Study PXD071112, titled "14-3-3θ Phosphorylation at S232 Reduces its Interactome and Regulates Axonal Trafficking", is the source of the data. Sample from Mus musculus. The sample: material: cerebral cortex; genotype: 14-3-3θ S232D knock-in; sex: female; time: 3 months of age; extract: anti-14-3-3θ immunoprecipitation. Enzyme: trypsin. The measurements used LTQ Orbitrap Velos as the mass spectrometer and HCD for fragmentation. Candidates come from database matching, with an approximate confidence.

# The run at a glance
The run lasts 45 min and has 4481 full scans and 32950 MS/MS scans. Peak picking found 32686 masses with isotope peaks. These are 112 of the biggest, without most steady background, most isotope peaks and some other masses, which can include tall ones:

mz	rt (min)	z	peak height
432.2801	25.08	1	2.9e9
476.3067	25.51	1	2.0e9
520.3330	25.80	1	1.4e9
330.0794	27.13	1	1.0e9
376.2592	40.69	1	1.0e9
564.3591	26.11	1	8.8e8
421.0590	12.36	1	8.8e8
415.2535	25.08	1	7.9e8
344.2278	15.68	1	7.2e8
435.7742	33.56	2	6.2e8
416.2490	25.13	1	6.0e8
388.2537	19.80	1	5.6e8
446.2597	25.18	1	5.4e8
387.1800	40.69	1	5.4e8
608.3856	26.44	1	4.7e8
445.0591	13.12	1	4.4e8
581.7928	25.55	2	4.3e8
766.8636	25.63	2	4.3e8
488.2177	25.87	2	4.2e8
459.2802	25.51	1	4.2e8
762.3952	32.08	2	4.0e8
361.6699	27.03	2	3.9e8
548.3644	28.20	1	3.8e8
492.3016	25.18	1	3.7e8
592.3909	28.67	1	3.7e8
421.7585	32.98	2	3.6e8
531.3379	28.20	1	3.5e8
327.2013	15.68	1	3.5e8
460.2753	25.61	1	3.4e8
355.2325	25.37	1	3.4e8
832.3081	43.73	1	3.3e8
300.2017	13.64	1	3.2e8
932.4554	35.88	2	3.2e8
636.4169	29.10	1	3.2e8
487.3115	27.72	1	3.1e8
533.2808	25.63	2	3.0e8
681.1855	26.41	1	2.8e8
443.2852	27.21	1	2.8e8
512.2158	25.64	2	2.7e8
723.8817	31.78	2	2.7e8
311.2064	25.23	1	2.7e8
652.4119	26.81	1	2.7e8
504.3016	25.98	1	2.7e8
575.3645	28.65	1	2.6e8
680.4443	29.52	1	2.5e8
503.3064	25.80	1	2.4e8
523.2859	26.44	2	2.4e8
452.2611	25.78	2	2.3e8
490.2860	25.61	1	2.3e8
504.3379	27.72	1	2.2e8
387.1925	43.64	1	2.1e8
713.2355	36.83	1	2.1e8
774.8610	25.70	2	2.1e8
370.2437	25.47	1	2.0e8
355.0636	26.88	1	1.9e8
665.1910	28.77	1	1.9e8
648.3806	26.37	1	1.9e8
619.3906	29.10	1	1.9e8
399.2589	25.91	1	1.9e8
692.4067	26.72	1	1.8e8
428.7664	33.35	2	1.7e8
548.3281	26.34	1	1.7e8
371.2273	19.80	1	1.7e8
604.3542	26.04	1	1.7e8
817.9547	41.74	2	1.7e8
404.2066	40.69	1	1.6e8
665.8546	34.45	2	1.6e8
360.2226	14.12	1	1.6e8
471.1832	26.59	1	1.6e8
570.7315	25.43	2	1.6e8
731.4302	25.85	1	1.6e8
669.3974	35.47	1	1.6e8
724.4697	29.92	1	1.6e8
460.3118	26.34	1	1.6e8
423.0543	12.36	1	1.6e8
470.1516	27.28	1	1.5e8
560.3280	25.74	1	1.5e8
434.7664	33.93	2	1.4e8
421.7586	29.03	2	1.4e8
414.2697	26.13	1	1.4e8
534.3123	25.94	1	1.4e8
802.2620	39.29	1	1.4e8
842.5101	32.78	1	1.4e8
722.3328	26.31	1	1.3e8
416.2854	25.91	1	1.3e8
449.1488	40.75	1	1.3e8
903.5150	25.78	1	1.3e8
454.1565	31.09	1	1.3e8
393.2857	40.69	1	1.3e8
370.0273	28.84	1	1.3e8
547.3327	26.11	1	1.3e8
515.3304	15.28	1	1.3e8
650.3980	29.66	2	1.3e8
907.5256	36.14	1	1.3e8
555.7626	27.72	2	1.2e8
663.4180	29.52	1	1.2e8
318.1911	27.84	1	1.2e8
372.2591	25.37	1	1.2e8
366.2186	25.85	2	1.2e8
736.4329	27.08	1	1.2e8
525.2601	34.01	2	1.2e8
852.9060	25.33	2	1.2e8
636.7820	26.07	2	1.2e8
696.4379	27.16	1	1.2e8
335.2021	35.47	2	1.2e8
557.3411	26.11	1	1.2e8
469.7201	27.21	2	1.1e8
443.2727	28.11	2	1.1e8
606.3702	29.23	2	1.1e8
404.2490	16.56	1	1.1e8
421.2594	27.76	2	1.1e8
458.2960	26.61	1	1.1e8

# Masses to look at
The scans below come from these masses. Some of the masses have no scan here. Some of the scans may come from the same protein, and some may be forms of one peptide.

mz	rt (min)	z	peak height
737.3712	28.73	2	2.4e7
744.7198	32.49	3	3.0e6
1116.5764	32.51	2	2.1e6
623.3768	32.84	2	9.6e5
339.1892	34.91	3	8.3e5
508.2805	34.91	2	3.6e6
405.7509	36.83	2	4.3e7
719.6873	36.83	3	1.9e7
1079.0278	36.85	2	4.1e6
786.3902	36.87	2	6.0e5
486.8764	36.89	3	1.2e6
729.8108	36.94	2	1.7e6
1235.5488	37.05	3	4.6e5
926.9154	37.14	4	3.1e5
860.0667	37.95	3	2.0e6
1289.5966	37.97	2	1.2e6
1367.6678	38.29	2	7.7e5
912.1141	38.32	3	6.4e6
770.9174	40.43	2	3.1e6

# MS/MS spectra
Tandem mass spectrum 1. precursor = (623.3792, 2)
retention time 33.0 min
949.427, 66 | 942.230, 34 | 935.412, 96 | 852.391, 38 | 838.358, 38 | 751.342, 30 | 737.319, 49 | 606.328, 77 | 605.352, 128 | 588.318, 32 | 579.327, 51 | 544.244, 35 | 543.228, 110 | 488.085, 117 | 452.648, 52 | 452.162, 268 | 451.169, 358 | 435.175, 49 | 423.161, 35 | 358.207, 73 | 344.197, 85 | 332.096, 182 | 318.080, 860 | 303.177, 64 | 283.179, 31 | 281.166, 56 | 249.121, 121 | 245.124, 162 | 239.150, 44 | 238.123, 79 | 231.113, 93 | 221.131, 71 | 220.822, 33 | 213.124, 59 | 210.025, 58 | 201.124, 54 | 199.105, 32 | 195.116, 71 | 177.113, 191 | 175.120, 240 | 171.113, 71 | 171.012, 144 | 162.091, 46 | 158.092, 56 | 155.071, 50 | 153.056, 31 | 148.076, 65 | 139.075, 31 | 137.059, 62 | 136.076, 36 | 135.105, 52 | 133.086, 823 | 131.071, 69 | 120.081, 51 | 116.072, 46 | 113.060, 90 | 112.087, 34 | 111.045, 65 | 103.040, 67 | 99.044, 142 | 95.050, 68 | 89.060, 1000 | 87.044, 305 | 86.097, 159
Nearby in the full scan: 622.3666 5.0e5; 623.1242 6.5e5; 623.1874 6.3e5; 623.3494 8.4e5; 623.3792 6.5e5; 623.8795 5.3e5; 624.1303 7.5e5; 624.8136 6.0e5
Interpreted peaks: none
Best match: no confident match

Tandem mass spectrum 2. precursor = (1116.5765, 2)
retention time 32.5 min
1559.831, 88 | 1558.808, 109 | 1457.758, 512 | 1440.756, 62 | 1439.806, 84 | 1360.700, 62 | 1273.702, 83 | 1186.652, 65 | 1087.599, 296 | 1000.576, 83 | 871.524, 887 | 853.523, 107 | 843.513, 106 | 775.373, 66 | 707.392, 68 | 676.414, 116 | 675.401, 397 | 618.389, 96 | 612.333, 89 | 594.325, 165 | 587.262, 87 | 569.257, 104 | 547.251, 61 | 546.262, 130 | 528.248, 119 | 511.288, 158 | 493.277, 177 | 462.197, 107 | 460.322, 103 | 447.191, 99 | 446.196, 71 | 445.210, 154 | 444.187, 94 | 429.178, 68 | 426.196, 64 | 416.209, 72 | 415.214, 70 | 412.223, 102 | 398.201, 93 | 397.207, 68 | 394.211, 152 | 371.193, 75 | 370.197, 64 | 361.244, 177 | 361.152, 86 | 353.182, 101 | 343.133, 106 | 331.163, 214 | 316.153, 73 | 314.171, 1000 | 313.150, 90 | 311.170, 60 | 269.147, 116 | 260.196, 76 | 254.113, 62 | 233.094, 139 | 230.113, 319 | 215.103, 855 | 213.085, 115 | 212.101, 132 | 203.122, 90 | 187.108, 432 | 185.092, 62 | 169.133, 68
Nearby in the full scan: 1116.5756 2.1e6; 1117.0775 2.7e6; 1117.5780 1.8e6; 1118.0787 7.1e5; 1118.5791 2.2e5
Interpreted peaks:
314.17 → b3
871.52 → y9
215.10 → b2
1457.76 → y15
187.11 → a2
675.40 → y7
230.11 → internal TQ
1087.60 → y11
331.16 → internal TQT
361.24 → y3
511.29 → internal PVGGTV
445.21 → b4
233.09 → internal MT
212.10 → internal TQ-H2O
546.26 → b5
528.25 → b5-H2O
1558.81 → y16
853.52 → y9-H2O
460.32 → y4
618.39 → y6
313.15 → internal TQT-H2O
361.15 → internal MTQ
1000.58 → y10
1273.70 → y13
260.20 → y2
371.19 → internal P[+15.9949]ASV
316.15 → internal VSE
775.37 → b7
1186.65 → y12
1440.76 → y15-NH3
185.09 → internal P[+15.9949]A
311.17 → internal PVGG
Best match: DVVMTQTP[+15.9949]ASVSEPVGGTVTIK
Match confidence: 0.99

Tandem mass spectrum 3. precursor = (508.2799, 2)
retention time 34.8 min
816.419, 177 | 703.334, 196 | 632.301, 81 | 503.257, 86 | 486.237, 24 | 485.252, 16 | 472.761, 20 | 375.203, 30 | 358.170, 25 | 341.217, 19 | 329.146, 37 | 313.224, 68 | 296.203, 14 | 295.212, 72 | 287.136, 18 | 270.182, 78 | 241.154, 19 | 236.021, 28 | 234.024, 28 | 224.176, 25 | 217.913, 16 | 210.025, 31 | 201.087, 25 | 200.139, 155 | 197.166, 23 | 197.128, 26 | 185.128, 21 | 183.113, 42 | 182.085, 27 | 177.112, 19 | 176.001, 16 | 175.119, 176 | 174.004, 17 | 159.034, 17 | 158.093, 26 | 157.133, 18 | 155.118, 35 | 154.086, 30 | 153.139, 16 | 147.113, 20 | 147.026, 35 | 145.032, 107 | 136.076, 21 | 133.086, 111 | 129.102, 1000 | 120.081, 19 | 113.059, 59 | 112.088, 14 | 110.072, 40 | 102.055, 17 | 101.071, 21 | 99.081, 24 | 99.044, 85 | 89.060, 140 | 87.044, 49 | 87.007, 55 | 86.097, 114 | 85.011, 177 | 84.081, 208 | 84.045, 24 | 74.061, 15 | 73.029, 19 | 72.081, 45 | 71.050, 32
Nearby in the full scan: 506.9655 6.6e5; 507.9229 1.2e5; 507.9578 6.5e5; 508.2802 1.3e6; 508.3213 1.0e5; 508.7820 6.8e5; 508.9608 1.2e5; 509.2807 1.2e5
Interpreted peaks:
84.08 → imm(K-NH3)
703.33 → y6
816.42 → y7
175.12 → y1
200.14 → b2
86.10 → imm(L/I)
503.26 → y4
632.30 → y5
295.21 → b3-H2O
313.22 → b3
183.11 → b2-NH3
329.15 → internal AEQ
375.20 → y3
158.09 → y1-NH3
358.17 → y3-NH3
84.05 → imm(E-H2O)
486.24 → y4-NH3
101.07 → imm(Q)
472.76 → y8(2+)
287.14 → y2-NH3
102.06 → imm(E)
485.25 → y4-H2O
112.09 → imm(R-NH3)
Best match: AKLAEQAER
Match confidence: 0.99

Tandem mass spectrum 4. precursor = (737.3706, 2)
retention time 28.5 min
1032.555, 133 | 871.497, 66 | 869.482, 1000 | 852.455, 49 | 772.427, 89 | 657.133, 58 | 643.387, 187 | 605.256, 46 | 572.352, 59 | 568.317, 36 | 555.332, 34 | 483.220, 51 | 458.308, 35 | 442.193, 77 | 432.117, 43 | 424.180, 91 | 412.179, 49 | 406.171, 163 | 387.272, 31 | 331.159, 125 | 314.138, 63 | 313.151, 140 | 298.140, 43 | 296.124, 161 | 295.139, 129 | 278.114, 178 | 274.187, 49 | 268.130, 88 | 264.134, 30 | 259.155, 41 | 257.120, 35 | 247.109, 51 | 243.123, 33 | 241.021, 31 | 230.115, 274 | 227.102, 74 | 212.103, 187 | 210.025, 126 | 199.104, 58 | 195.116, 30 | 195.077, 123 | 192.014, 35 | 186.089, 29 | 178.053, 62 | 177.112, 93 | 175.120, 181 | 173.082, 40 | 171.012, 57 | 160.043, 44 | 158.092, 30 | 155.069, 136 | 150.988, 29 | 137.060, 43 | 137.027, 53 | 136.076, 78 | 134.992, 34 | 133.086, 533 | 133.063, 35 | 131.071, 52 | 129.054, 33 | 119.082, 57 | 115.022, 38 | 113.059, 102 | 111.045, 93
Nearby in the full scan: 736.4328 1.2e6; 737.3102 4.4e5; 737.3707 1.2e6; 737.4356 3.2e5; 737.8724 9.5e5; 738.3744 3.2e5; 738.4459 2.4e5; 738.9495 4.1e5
Interpreted peaks:
869.48 → y8
230.12 → internal TQ
212.10 → internal TQ-H2O
643.39 → y6
175.12 → y1
296.12 → b3-H2O
313.15 → internal TTQ-H2O
1032.56 → y9
331.16 → internal TTQ
195.08 → b2-H2O
424.18 → b4-H2O
772.43 → y7
136.08 → imm(Y)
442.19 → b4
227.10 → internal PE
314.14 → b3
572.35 → y5
483.22 → internal PEANA
852.46 → y8-NH3
274.19 → y2
412.18 → internal PEAN
605.26 → b5
298.14 → internal PEA
458.31 → y4
387.27 → y3
158.09 → y1-NH3
186.09 → internal AN
Best match: [-17.0265]-QTTQYPEANALVR
Match confidence: 0.99

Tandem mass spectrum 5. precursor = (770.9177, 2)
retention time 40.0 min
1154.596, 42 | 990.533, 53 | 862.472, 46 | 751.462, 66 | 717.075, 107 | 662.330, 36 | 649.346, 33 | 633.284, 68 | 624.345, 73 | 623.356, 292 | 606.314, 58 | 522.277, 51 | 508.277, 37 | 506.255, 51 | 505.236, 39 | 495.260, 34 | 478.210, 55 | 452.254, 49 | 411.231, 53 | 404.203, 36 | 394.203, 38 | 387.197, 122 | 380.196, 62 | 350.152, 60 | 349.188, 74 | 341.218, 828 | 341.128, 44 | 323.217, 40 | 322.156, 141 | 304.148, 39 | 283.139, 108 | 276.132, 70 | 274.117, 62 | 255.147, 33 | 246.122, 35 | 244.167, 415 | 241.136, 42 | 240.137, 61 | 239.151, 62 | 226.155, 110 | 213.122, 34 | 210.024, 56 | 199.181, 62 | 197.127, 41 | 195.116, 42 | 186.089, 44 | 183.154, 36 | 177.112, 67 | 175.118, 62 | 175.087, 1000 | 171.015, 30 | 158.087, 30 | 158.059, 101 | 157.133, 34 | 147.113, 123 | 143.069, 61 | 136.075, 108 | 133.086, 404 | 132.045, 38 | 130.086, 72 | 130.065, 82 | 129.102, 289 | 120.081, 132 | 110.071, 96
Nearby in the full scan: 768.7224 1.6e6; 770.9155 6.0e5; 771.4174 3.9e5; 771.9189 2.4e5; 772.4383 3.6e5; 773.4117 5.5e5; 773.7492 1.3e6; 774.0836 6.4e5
Interpreted peaks:
341.22 → y3
244.17 → y2
623.36 → y6
129.10 → y1-H2O
120.08 → imm(F)
147.11 → y1
387.20 → b3
226.16 → y2-H2O
283.14 → internal PGQ
130.09 → y1-NH3
380.20 → internal PGQP
606.31 → y6-NH3
990.53 → y9-NH3
452.25 → y4-NH3
862.47 → y8-NH3
508.28 → b8(2+)
662.33 → b5
649.35 → b11(2+)
Best match: LSWFQQKPGQPPK
Match confidence: 0.65
Runners-up: LAW[+15.9949]FQQKPGQPPK (prob. 0.15)

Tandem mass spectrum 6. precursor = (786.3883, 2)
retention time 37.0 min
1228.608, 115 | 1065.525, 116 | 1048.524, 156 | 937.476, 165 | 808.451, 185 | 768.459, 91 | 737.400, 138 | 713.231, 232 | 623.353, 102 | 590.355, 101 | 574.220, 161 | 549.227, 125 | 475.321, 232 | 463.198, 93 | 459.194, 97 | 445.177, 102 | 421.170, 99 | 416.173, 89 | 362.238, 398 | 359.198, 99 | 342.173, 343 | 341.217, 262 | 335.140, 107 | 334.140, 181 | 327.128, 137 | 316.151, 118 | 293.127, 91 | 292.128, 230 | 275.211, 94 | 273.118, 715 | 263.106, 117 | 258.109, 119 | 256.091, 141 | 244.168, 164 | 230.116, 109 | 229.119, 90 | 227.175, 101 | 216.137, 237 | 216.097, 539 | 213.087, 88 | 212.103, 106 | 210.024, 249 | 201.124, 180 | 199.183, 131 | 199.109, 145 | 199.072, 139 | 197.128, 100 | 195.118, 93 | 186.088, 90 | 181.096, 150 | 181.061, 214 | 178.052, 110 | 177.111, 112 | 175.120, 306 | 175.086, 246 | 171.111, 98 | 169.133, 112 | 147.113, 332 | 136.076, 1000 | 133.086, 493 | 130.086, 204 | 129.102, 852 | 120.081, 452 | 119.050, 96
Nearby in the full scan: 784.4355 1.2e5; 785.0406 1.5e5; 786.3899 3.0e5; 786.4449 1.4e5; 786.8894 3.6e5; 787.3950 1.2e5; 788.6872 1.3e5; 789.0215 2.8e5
Interpreted peaks:
136.08 → imm(Y)
129.10 → y1-H2O
273.12 → b3
216.10 → b2
120.08 → imm(F)
362.24 → y3
147.11 → y1
475.32 → y4
292.13 → internal GAY
130.09 → y1-NH3
808.45 → y7
334.14 → internal AFD
1048.52 → y9-NH3
256.09 → b3-NH3
199.07 → b2-NH3
327.13 → b4-NH3
316.15 → internal DIS
1228.61 → y10
590.36 → y5
421.17 → internal YQE
275.21 → y2
Best match: SQGAYQEAFDISKK
Match confidence: 0.99

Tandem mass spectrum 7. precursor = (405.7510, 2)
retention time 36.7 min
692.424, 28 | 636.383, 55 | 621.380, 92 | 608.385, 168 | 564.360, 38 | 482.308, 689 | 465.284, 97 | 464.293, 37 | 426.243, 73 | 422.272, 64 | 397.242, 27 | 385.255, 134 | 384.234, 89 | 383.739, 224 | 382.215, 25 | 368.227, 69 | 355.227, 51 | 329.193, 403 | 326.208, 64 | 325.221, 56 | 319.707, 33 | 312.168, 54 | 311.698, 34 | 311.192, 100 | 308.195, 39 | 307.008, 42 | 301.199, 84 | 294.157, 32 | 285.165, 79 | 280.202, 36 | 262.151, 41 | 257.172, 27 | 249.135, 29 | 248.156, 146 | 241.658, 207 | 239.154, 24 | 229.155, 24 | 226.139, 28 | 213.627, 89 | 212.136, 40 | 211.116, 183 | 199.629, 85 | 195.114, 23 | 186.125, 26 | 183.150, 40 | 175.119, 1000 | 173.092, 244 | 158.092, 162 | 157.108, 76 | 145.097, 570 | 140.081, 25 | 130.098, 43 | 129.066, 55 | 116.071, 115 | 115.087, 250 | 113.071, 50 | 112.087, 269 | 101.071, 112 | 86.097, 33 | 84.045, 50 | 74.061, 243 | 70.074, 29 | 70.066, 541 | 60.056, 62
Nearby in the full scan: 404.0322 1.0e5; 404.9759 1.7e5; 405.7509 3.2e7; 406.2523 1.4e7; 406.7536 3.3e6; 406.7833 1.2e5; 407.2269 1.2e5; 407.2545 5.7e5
Interpreted peaks:
175.12 → y1
482.31 → y4
145.10 → a2
70.07 → imm(P)
329.19 → b3
112.09 → imm(R-NH3)
173.09 → b2
74.06 → a1
241.66 → y4(2+)
608.39 → a6
158.09 → y1-NH3
385.26 → y3
311.19 → y5-NH3(2+)
465.28 → y4-NH3
621.38 → y5-NH3
213.63 → b4(2+)
301.20 → a3
157.11 → y1-H2O
426.24 → b4
368.23 → y3-NH3
636.38 → b6
312.17 → b3-NH3
355.23 → y6(2+)
262.15 → b5(2+)
308.20 → internal PPL
86.10 → imm(L/I)
319.71 → y5(2+)
692.42 → y6-NH3
195.11 → internal PP
Best match: TARPPLR
Match confidence: 0.80

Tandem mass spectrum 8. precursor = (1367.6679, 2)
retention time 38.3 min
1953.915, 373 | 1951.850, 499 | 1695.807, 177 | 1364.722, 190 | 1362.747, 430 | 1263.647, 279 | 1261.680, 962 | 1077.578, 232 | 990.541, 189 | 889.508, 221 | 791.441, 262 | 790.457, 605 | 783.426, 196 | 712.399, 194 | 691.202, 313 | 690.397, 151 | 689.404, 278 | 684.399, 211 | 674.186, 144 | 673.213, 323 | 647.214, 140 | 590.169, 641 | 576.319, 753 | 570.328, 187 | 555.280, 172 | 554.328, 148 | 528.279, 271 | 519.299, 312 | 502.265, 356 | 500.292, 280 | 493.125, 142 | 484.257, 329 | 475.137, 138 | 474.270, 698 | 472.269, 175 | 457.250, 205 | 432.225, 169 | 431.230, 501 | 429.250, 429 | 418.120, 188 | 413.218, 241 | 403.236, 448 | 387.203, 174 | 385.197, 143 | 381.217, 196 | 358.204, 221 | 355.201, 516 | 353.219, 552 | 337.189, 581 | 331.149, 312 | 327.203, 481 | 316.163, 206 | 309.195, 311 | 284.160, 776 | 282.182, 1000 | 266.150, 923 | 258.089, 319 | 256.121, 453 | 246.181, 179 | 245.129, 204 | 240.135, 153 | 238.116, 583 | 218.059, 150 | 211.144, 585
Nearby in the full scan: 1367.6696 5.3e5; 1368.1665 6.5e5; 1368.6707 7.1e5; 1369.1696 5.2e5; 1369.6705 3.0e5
Interpreted peaks:
282.18 → internal PLA
1261.68 → y12
266.15 → internal PSV-H2O
284.16 → internal PSV
576.32 → y5
474.27 → a5
590.17 → internal PC[+57.0215]C[+57.0215]GD
790.46 → y7
238.12 → b3-H2O
337.19 → b4-H2O
355.20 → b4
431.23 → internal PSVF
327.20 → a4
1362.75 → y13
429.25 → internal FPLA
502.27 → b5
484.26 → b5-H2O
519.30 → y4
689.40 → y6
528.28 → internal PSVFP
1077.58 → y10
889.51 → y8
783.43 → b8
712.40 → b7
418.12 → internal PC[+57.0215]C[+57.0215]
246.18 → y2
Best match: APSVFPLAPC[+57.0215]C[+57.0215]GDTPSSTVTLGC[+57.0215]LVK
Match confidence: 0.99

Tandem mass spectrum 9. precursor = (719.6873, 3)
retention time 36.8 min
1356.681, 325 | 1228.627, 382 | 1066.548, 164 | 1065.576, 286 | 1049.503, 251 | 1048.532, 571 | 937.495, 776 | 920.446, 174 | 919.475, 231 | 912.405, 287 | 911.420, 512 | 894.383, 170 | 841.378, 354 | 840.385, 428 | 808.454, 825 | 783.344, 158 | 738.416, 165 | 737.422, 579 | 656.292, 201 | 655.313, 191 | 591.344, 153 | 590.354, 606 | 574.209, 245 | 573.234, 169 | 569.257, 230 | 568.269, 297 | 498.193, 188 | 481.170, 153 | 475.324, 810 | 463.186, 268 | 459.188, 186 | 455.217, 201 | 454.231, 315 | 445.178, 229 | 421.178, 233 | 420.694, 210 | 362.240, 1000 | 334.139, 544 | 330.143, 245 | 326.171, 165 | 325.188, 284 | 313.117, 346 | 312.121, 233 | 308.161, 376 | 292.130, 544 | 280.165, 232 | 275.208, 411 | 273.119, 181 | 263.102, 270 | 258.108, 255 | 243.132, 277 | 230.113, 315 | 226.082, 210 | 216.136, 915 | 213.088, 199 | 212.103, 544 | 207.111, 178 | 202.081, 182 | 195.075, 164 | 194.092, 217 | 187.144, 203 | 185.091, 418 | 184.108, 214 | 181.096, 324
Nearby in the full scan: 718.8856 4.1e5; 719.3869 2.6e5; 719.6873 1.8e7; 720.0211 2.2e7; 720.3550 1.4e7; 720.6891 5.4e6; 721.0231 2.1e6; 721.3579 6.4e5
Relative to scan 6, the neutral mass is about 585.28 Da heavier. Recurring here: scan 6's y2, y3, y4, y5, y7 and y10.
Interpreted peaks:
362.24 → y3
216.14 → internal SK
808.45 → y7
475.32 → y4
937.50 → y8
590.35 → y5
737.42 → y6
1048.53 → y9-NH3
212.10 → b2-H2O
292.13 → internal YQ
334.14 → internal AFD
911.42 → b9-H2O
840.39 → b8-H2O
275.21 → y2
1228.63 → y10
841.38 → b8-NH3
1356.68 → y12
230.11 → b2
454.23 → b4-H2O
568.27 → b5-H2O
912.41 → b9-NH3
1065.58 → y9
325.19 → b3-H2O
243.13 → internal IE
263.10 → internal FD
463.19 → internal EAFD
258.11 → internal QE
330.14 → internal NSQ
919.48 → y8-H2O
569.26 → b5-NH3
656.29 → b6-NH3
455.22 → b4-NH3
213.09 → b2-NH3
655.31 → b6-H2O
459.19 → internal ENSQ
202.08 → internal NS
273.12 → internal SQG
326.17 → b3-NH3
Best match: QTIENSQGAYQEAFDISKK
Match confidence: 0.99

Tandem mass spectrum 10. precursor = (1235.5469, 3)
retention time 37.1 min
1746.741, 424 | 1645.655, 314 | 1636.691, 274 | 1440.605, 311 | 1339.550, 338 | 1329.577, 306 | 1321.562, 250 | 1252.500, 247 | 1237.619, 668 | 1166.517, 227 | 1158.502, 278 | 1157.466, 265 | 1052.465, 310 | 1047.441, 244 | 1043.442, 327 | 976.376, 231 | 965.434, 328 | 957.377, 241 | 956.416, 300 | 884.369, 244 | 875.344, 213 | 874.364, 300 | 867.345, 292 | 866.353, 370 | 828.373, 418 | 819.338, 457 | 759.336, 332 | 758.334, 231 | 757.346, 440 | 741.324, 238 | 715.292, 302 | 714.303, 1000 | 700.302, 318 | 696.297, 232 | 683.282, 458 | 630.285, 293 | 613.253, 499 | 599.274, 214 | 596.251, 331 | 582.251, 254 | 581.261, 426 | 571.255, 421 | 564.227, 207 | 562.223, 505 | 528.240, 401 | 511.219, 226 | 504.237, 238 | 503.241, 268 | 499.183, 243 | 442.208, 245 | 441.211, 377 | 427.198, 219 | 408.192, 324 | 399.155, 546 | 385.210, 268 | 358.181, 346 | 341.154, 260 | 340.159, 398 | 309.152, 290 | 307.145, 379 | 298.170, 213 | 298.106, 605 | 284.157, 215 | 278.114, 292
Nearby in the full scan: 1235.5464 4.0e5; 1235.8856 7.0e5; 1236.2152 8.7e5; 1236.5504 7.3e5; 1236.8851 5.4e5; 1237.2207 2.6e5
Interpreted peaks:
714.30 → b7
298.11 → y2
399.16 → y3
562.22 → y4
581.26 → b6-H2O
528.24 → b5
340.16 → internal PQN
441.21 → b4
1043.44 → y8
956.42 → y7
309.15 → b3-H2O
1636.69 → y13
582.25 → b6-NH3
1252.50 → b11
957.38 → b9-H2O
696.30 → b7-H2O
511.22 → b5-NH3
599.27 → b6
Best match: TPQNSADC[+57.0215]TYNLSSTLTLTSTQYNSHKEYTC[+47.9847]K
Match confidence: 0.40

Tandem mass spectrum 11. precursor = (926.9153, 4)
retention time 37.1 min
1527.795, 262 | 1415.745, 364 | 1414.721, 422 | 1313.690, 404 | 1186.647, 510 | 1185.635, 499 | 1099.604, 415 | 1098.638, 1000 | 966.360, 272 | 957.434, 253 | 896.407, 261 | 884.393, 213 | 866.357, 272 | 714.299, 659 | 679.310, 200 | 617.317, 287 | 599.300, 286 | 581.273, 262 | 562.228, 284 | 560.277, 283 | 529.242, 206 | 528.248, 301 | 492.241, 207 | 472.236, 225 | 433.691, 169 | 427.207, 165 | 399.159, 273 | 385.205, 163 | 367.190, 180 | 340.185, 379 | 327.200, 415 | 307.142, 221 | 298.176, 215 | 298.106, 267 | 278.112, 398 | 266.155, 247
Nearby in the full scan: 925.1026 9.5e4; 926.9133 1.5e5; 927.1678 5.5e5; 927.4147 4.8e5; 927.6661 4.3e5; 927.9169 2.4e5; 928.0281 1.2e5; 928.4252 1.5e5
Interpreted peaks:
714.30 → b7
528.25 → b5
562.23 → y4
399.16 → y3
298.11 → y2
581.27 → b6-H2O
Best match: TPQNSADC[+57.0215]TYNLSSTLTLTSTQYNSHKEYTC[+47.9847]K
Match confidence: 0.40

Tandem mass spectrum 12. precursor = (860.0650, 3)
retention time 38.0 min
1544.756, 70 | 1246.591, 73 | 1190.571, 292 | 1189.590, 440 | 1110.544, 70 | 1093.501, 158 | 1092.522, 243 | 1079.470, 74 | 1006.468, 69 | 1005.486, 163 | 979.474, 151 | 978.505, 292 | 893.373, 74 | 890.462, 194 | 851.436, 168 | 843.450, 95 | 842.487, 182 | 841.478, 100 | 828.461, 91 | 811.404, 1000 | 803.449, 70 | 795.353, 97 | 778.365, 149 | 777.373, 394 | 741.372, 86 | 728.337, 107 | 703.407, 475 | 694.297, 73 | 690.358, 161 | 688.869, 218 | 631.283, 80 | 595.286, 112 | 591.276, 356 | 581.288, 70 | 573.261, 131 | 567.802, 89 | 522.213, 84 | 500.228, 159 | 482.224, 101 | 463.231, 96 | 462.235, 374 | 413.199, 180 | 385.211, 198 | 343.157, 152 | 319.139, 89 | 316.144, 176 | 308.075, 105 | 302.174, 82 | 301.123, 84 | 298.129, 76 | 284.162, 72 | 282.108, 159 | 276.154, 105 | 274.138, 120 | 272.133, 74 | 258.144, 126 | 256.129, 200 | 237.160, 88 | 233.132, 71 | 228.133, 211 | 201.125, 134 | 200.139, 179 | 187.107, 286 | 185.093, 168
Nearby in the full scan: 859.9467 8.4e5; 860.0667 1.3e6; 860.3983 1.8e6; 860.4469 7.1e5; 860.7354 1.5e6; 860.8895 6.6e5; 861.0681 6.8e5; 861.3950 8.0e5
Interpreted peaks:
1189.59 → y10
777.37 → y6
462.24 → y3
591.28 → y4
187.11 → b2
1092.52 → y9
256.13 → b3-H2O
890.46 → y7
1005.49 → y8
690.36 → y5
573.26 → y4-H2O
258.14 → y2-H2O
274.14 → b3
595.29 → y10(2+)
276.15 → y2
795.35 → b7
319.14 → internal NGF
1079.47 → b10
Best match: SVSLTC[+57.0215]M[+15.9949]INGFYPSDISVEWEK
Match confidence: 0.99

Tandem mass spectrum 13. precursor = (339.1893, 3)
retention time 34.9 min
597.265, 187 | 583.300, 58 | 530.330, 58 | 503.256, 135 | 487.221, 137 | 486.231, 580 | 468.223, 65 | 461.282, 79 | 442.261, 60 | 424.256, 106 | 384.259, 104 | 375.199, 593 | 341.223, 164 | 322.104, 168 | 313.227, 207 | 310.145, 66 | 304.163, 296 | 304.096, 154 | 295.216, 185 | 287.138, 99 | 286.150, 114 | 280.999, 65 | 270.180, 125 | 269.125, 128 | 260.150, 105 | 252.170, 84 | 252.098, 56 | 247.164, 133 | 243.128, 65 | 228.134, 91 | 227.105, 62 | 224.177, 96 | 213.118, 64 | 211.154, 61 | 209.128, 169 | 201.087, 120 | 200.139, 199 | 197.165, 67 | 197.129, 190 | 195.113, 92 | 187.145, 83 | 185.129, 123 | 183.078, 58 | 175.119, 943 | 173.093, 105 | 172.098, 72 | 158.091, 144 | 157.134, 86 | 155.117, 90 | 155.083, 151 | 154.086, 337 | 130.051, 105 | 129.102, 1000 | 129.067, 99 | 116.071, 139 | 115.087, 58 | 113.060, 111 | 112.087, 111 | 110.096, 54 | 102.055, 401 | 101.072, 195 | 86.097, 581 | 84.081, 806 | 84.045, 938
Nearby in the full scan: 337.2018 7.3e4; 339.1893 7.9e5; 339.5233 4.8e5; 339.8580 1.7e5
Same neutral mass as scan 3, in a different charge state and at about the same time. Recurring here: scan 3's b2, b3, y1, y3 and y4.
Interpreted peaks:
175.12 → y1
84.05 → imm(E-H2O)
84.08 → imm(K-NH3)
375.20 → y3
86.10 → imm(L/I)
486.23 → y4-NH3
102.06 → imm(E)
304.16 → y2
313.23 → b3
200.14 → b2
101.07 → imm(Q)
295.22 → b3-H2O
158.09 → y1-NH3
503.26 → y4
286.15 → y2-H2O
112.09 → imm(R-NH3)
384.26 → b4
287.14 → y2-NH3
243.13 → y4-H2O(2+)
Best match: AKLAEQAER
Match confidence: 0.99

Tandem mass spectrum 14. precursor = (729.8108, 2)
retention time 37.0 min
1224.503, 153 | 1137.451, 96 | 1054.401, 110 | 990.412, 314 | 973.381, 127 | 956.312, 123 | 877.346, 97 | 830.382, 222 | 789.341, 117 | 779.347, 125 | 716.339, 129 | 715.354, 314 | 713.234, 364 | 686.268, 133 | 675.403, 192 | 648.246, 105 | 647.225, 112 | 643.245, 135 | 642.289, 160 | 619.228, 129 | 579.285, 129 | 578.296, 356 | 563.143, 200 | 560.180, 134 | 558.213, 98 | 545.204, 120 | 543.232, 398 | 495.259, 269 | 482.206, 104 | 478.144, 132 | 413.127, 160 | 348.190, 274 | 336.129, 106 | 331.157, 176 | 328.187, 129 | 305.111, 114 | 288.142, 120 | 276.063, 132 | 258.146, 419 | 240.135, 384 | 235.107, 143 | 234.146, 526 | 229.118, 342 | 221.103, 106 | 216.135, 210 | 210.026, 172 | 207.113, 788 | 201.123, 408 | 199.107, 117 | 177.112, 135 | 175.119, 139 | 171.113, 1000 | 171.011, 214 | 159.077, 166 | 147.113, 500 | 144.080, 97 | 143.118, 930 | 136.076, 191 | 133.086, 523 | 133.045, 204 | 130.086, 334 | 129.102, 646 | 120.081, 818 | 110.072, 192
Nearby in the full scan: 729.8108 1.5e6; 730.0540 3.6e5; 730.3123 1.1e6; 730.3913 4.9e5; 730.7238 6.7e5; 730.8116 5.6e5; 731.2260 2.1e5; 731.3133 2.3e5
Interpreted peaks:
171.11 → b2
143.12 → a2
120.08 → imm(F)
207.11 → internal SF-CO
129.10 → y1-H2O
234.15 → y2
147.11 → y1
258.15 → b3
240.14 → b3-H2O
578.30 → y5-CH4SO
130.09 → y1-NH3
990.41 → y8-CH4SO
715.35 → y6-CH4SO
348.19 → y3
495.26 → y4
830.38 → y7-CH4SO
216.14 → y2-H2O
133.05 → imm(C(cam))
110.07 → imm(H)
331.16 → y3-NH3
159.08 → internal AS
642.29 → y5
413.13 → internal C[+57.0215]DH
235.11 → internal SF
276.06 → internal C[+57.0215]D
779.35 → y6
1054.40 → y8
648.25 → b11-NH3(2+)
877.35 → y7-NH3
Best match: VASFC[+57.0215]DHM[+15.9949]FNSK
Match confidence: 0.99

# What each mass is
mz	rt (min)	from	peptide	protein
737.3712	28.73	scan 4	[-17.0265]-QTTQYPEANALVR	C1qc
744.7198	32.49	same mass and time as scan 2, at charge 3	DVVMTQTP[+15.9949]ASVSEPVGGTVTIK	-
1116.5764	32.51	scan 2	DVVMTQTP[+15.9949]ASVSEPVGGTVTIK	-
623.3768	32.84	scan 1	unlabelled	-
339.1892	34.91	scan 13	AKLAEQAER	Ywhaq (or a close relative)
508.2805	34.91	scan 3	AKLAEQAER	Ywhaq (or a close relative)
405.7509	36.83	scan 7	TARPPLR (uncertain)	-
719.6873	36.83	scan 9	QTIENSQGAYQEAFDISKK	Ywhaq
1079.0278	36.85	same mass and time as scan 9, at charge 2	QTIENSQGAYQEAFDISKK	Ywhaq
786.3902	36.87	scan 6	SQGAYQEAFDISKK	Ywhaq
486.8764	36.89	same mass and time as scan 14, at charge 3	VASFC[+57.0215]DHM[+15.9949]FNSK	C1qc
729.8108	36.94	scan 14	VASFC[+57.0215]DHM[+15.9949]FNSK	C1qc
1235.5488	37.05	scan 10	TPQNSADC[+57.0215]TYNLSSTLTLTSTQYNSHKEYTC[+47.9847]K (only a guess)	-
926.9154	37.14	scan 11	TPQNSADC[+57.0215]TYNLSSTLTLTSTQYNSHKEYTC[+47.9847]K (only a guess)	-
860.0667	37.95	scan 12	SVSLTC[+57.0215]M[+15.9949]INGFYPSDISVEWEK	-
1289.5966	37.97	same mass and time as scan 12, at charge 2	SVSLTC[+57.0215]M[+15.9949]INGFYPSDISVEWEK	-
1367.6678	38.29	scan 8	APSVFPLAPC[+57.0215]C[+57.0215]GDTPSSTVTLGC[+57.0215]LVK	-
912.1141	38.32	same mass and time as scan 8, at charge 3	APSVFPLAPC[+57.0215]C[+57.0215]GDTPSSTVTLGC[+57.0215]LVK	-
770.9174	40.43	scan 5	LSWFQQKPGQPPK (uncertain)	-

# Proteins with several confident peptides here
- Scans 3, 6, 9 and 13: 3 peptides of 14-3-3 protein theta (Ywhaq, P68254). These scans cover residues 10-18 and 140-158 of its 245 residues. 1 of the peptides could also come from a close relative.
- Scans 4 and 14: 2 peptides of Complement C1q subcomponent subunit C (C1qc, Q02105). These scans cover residues 128-140 and 190-201 of its 246 residues.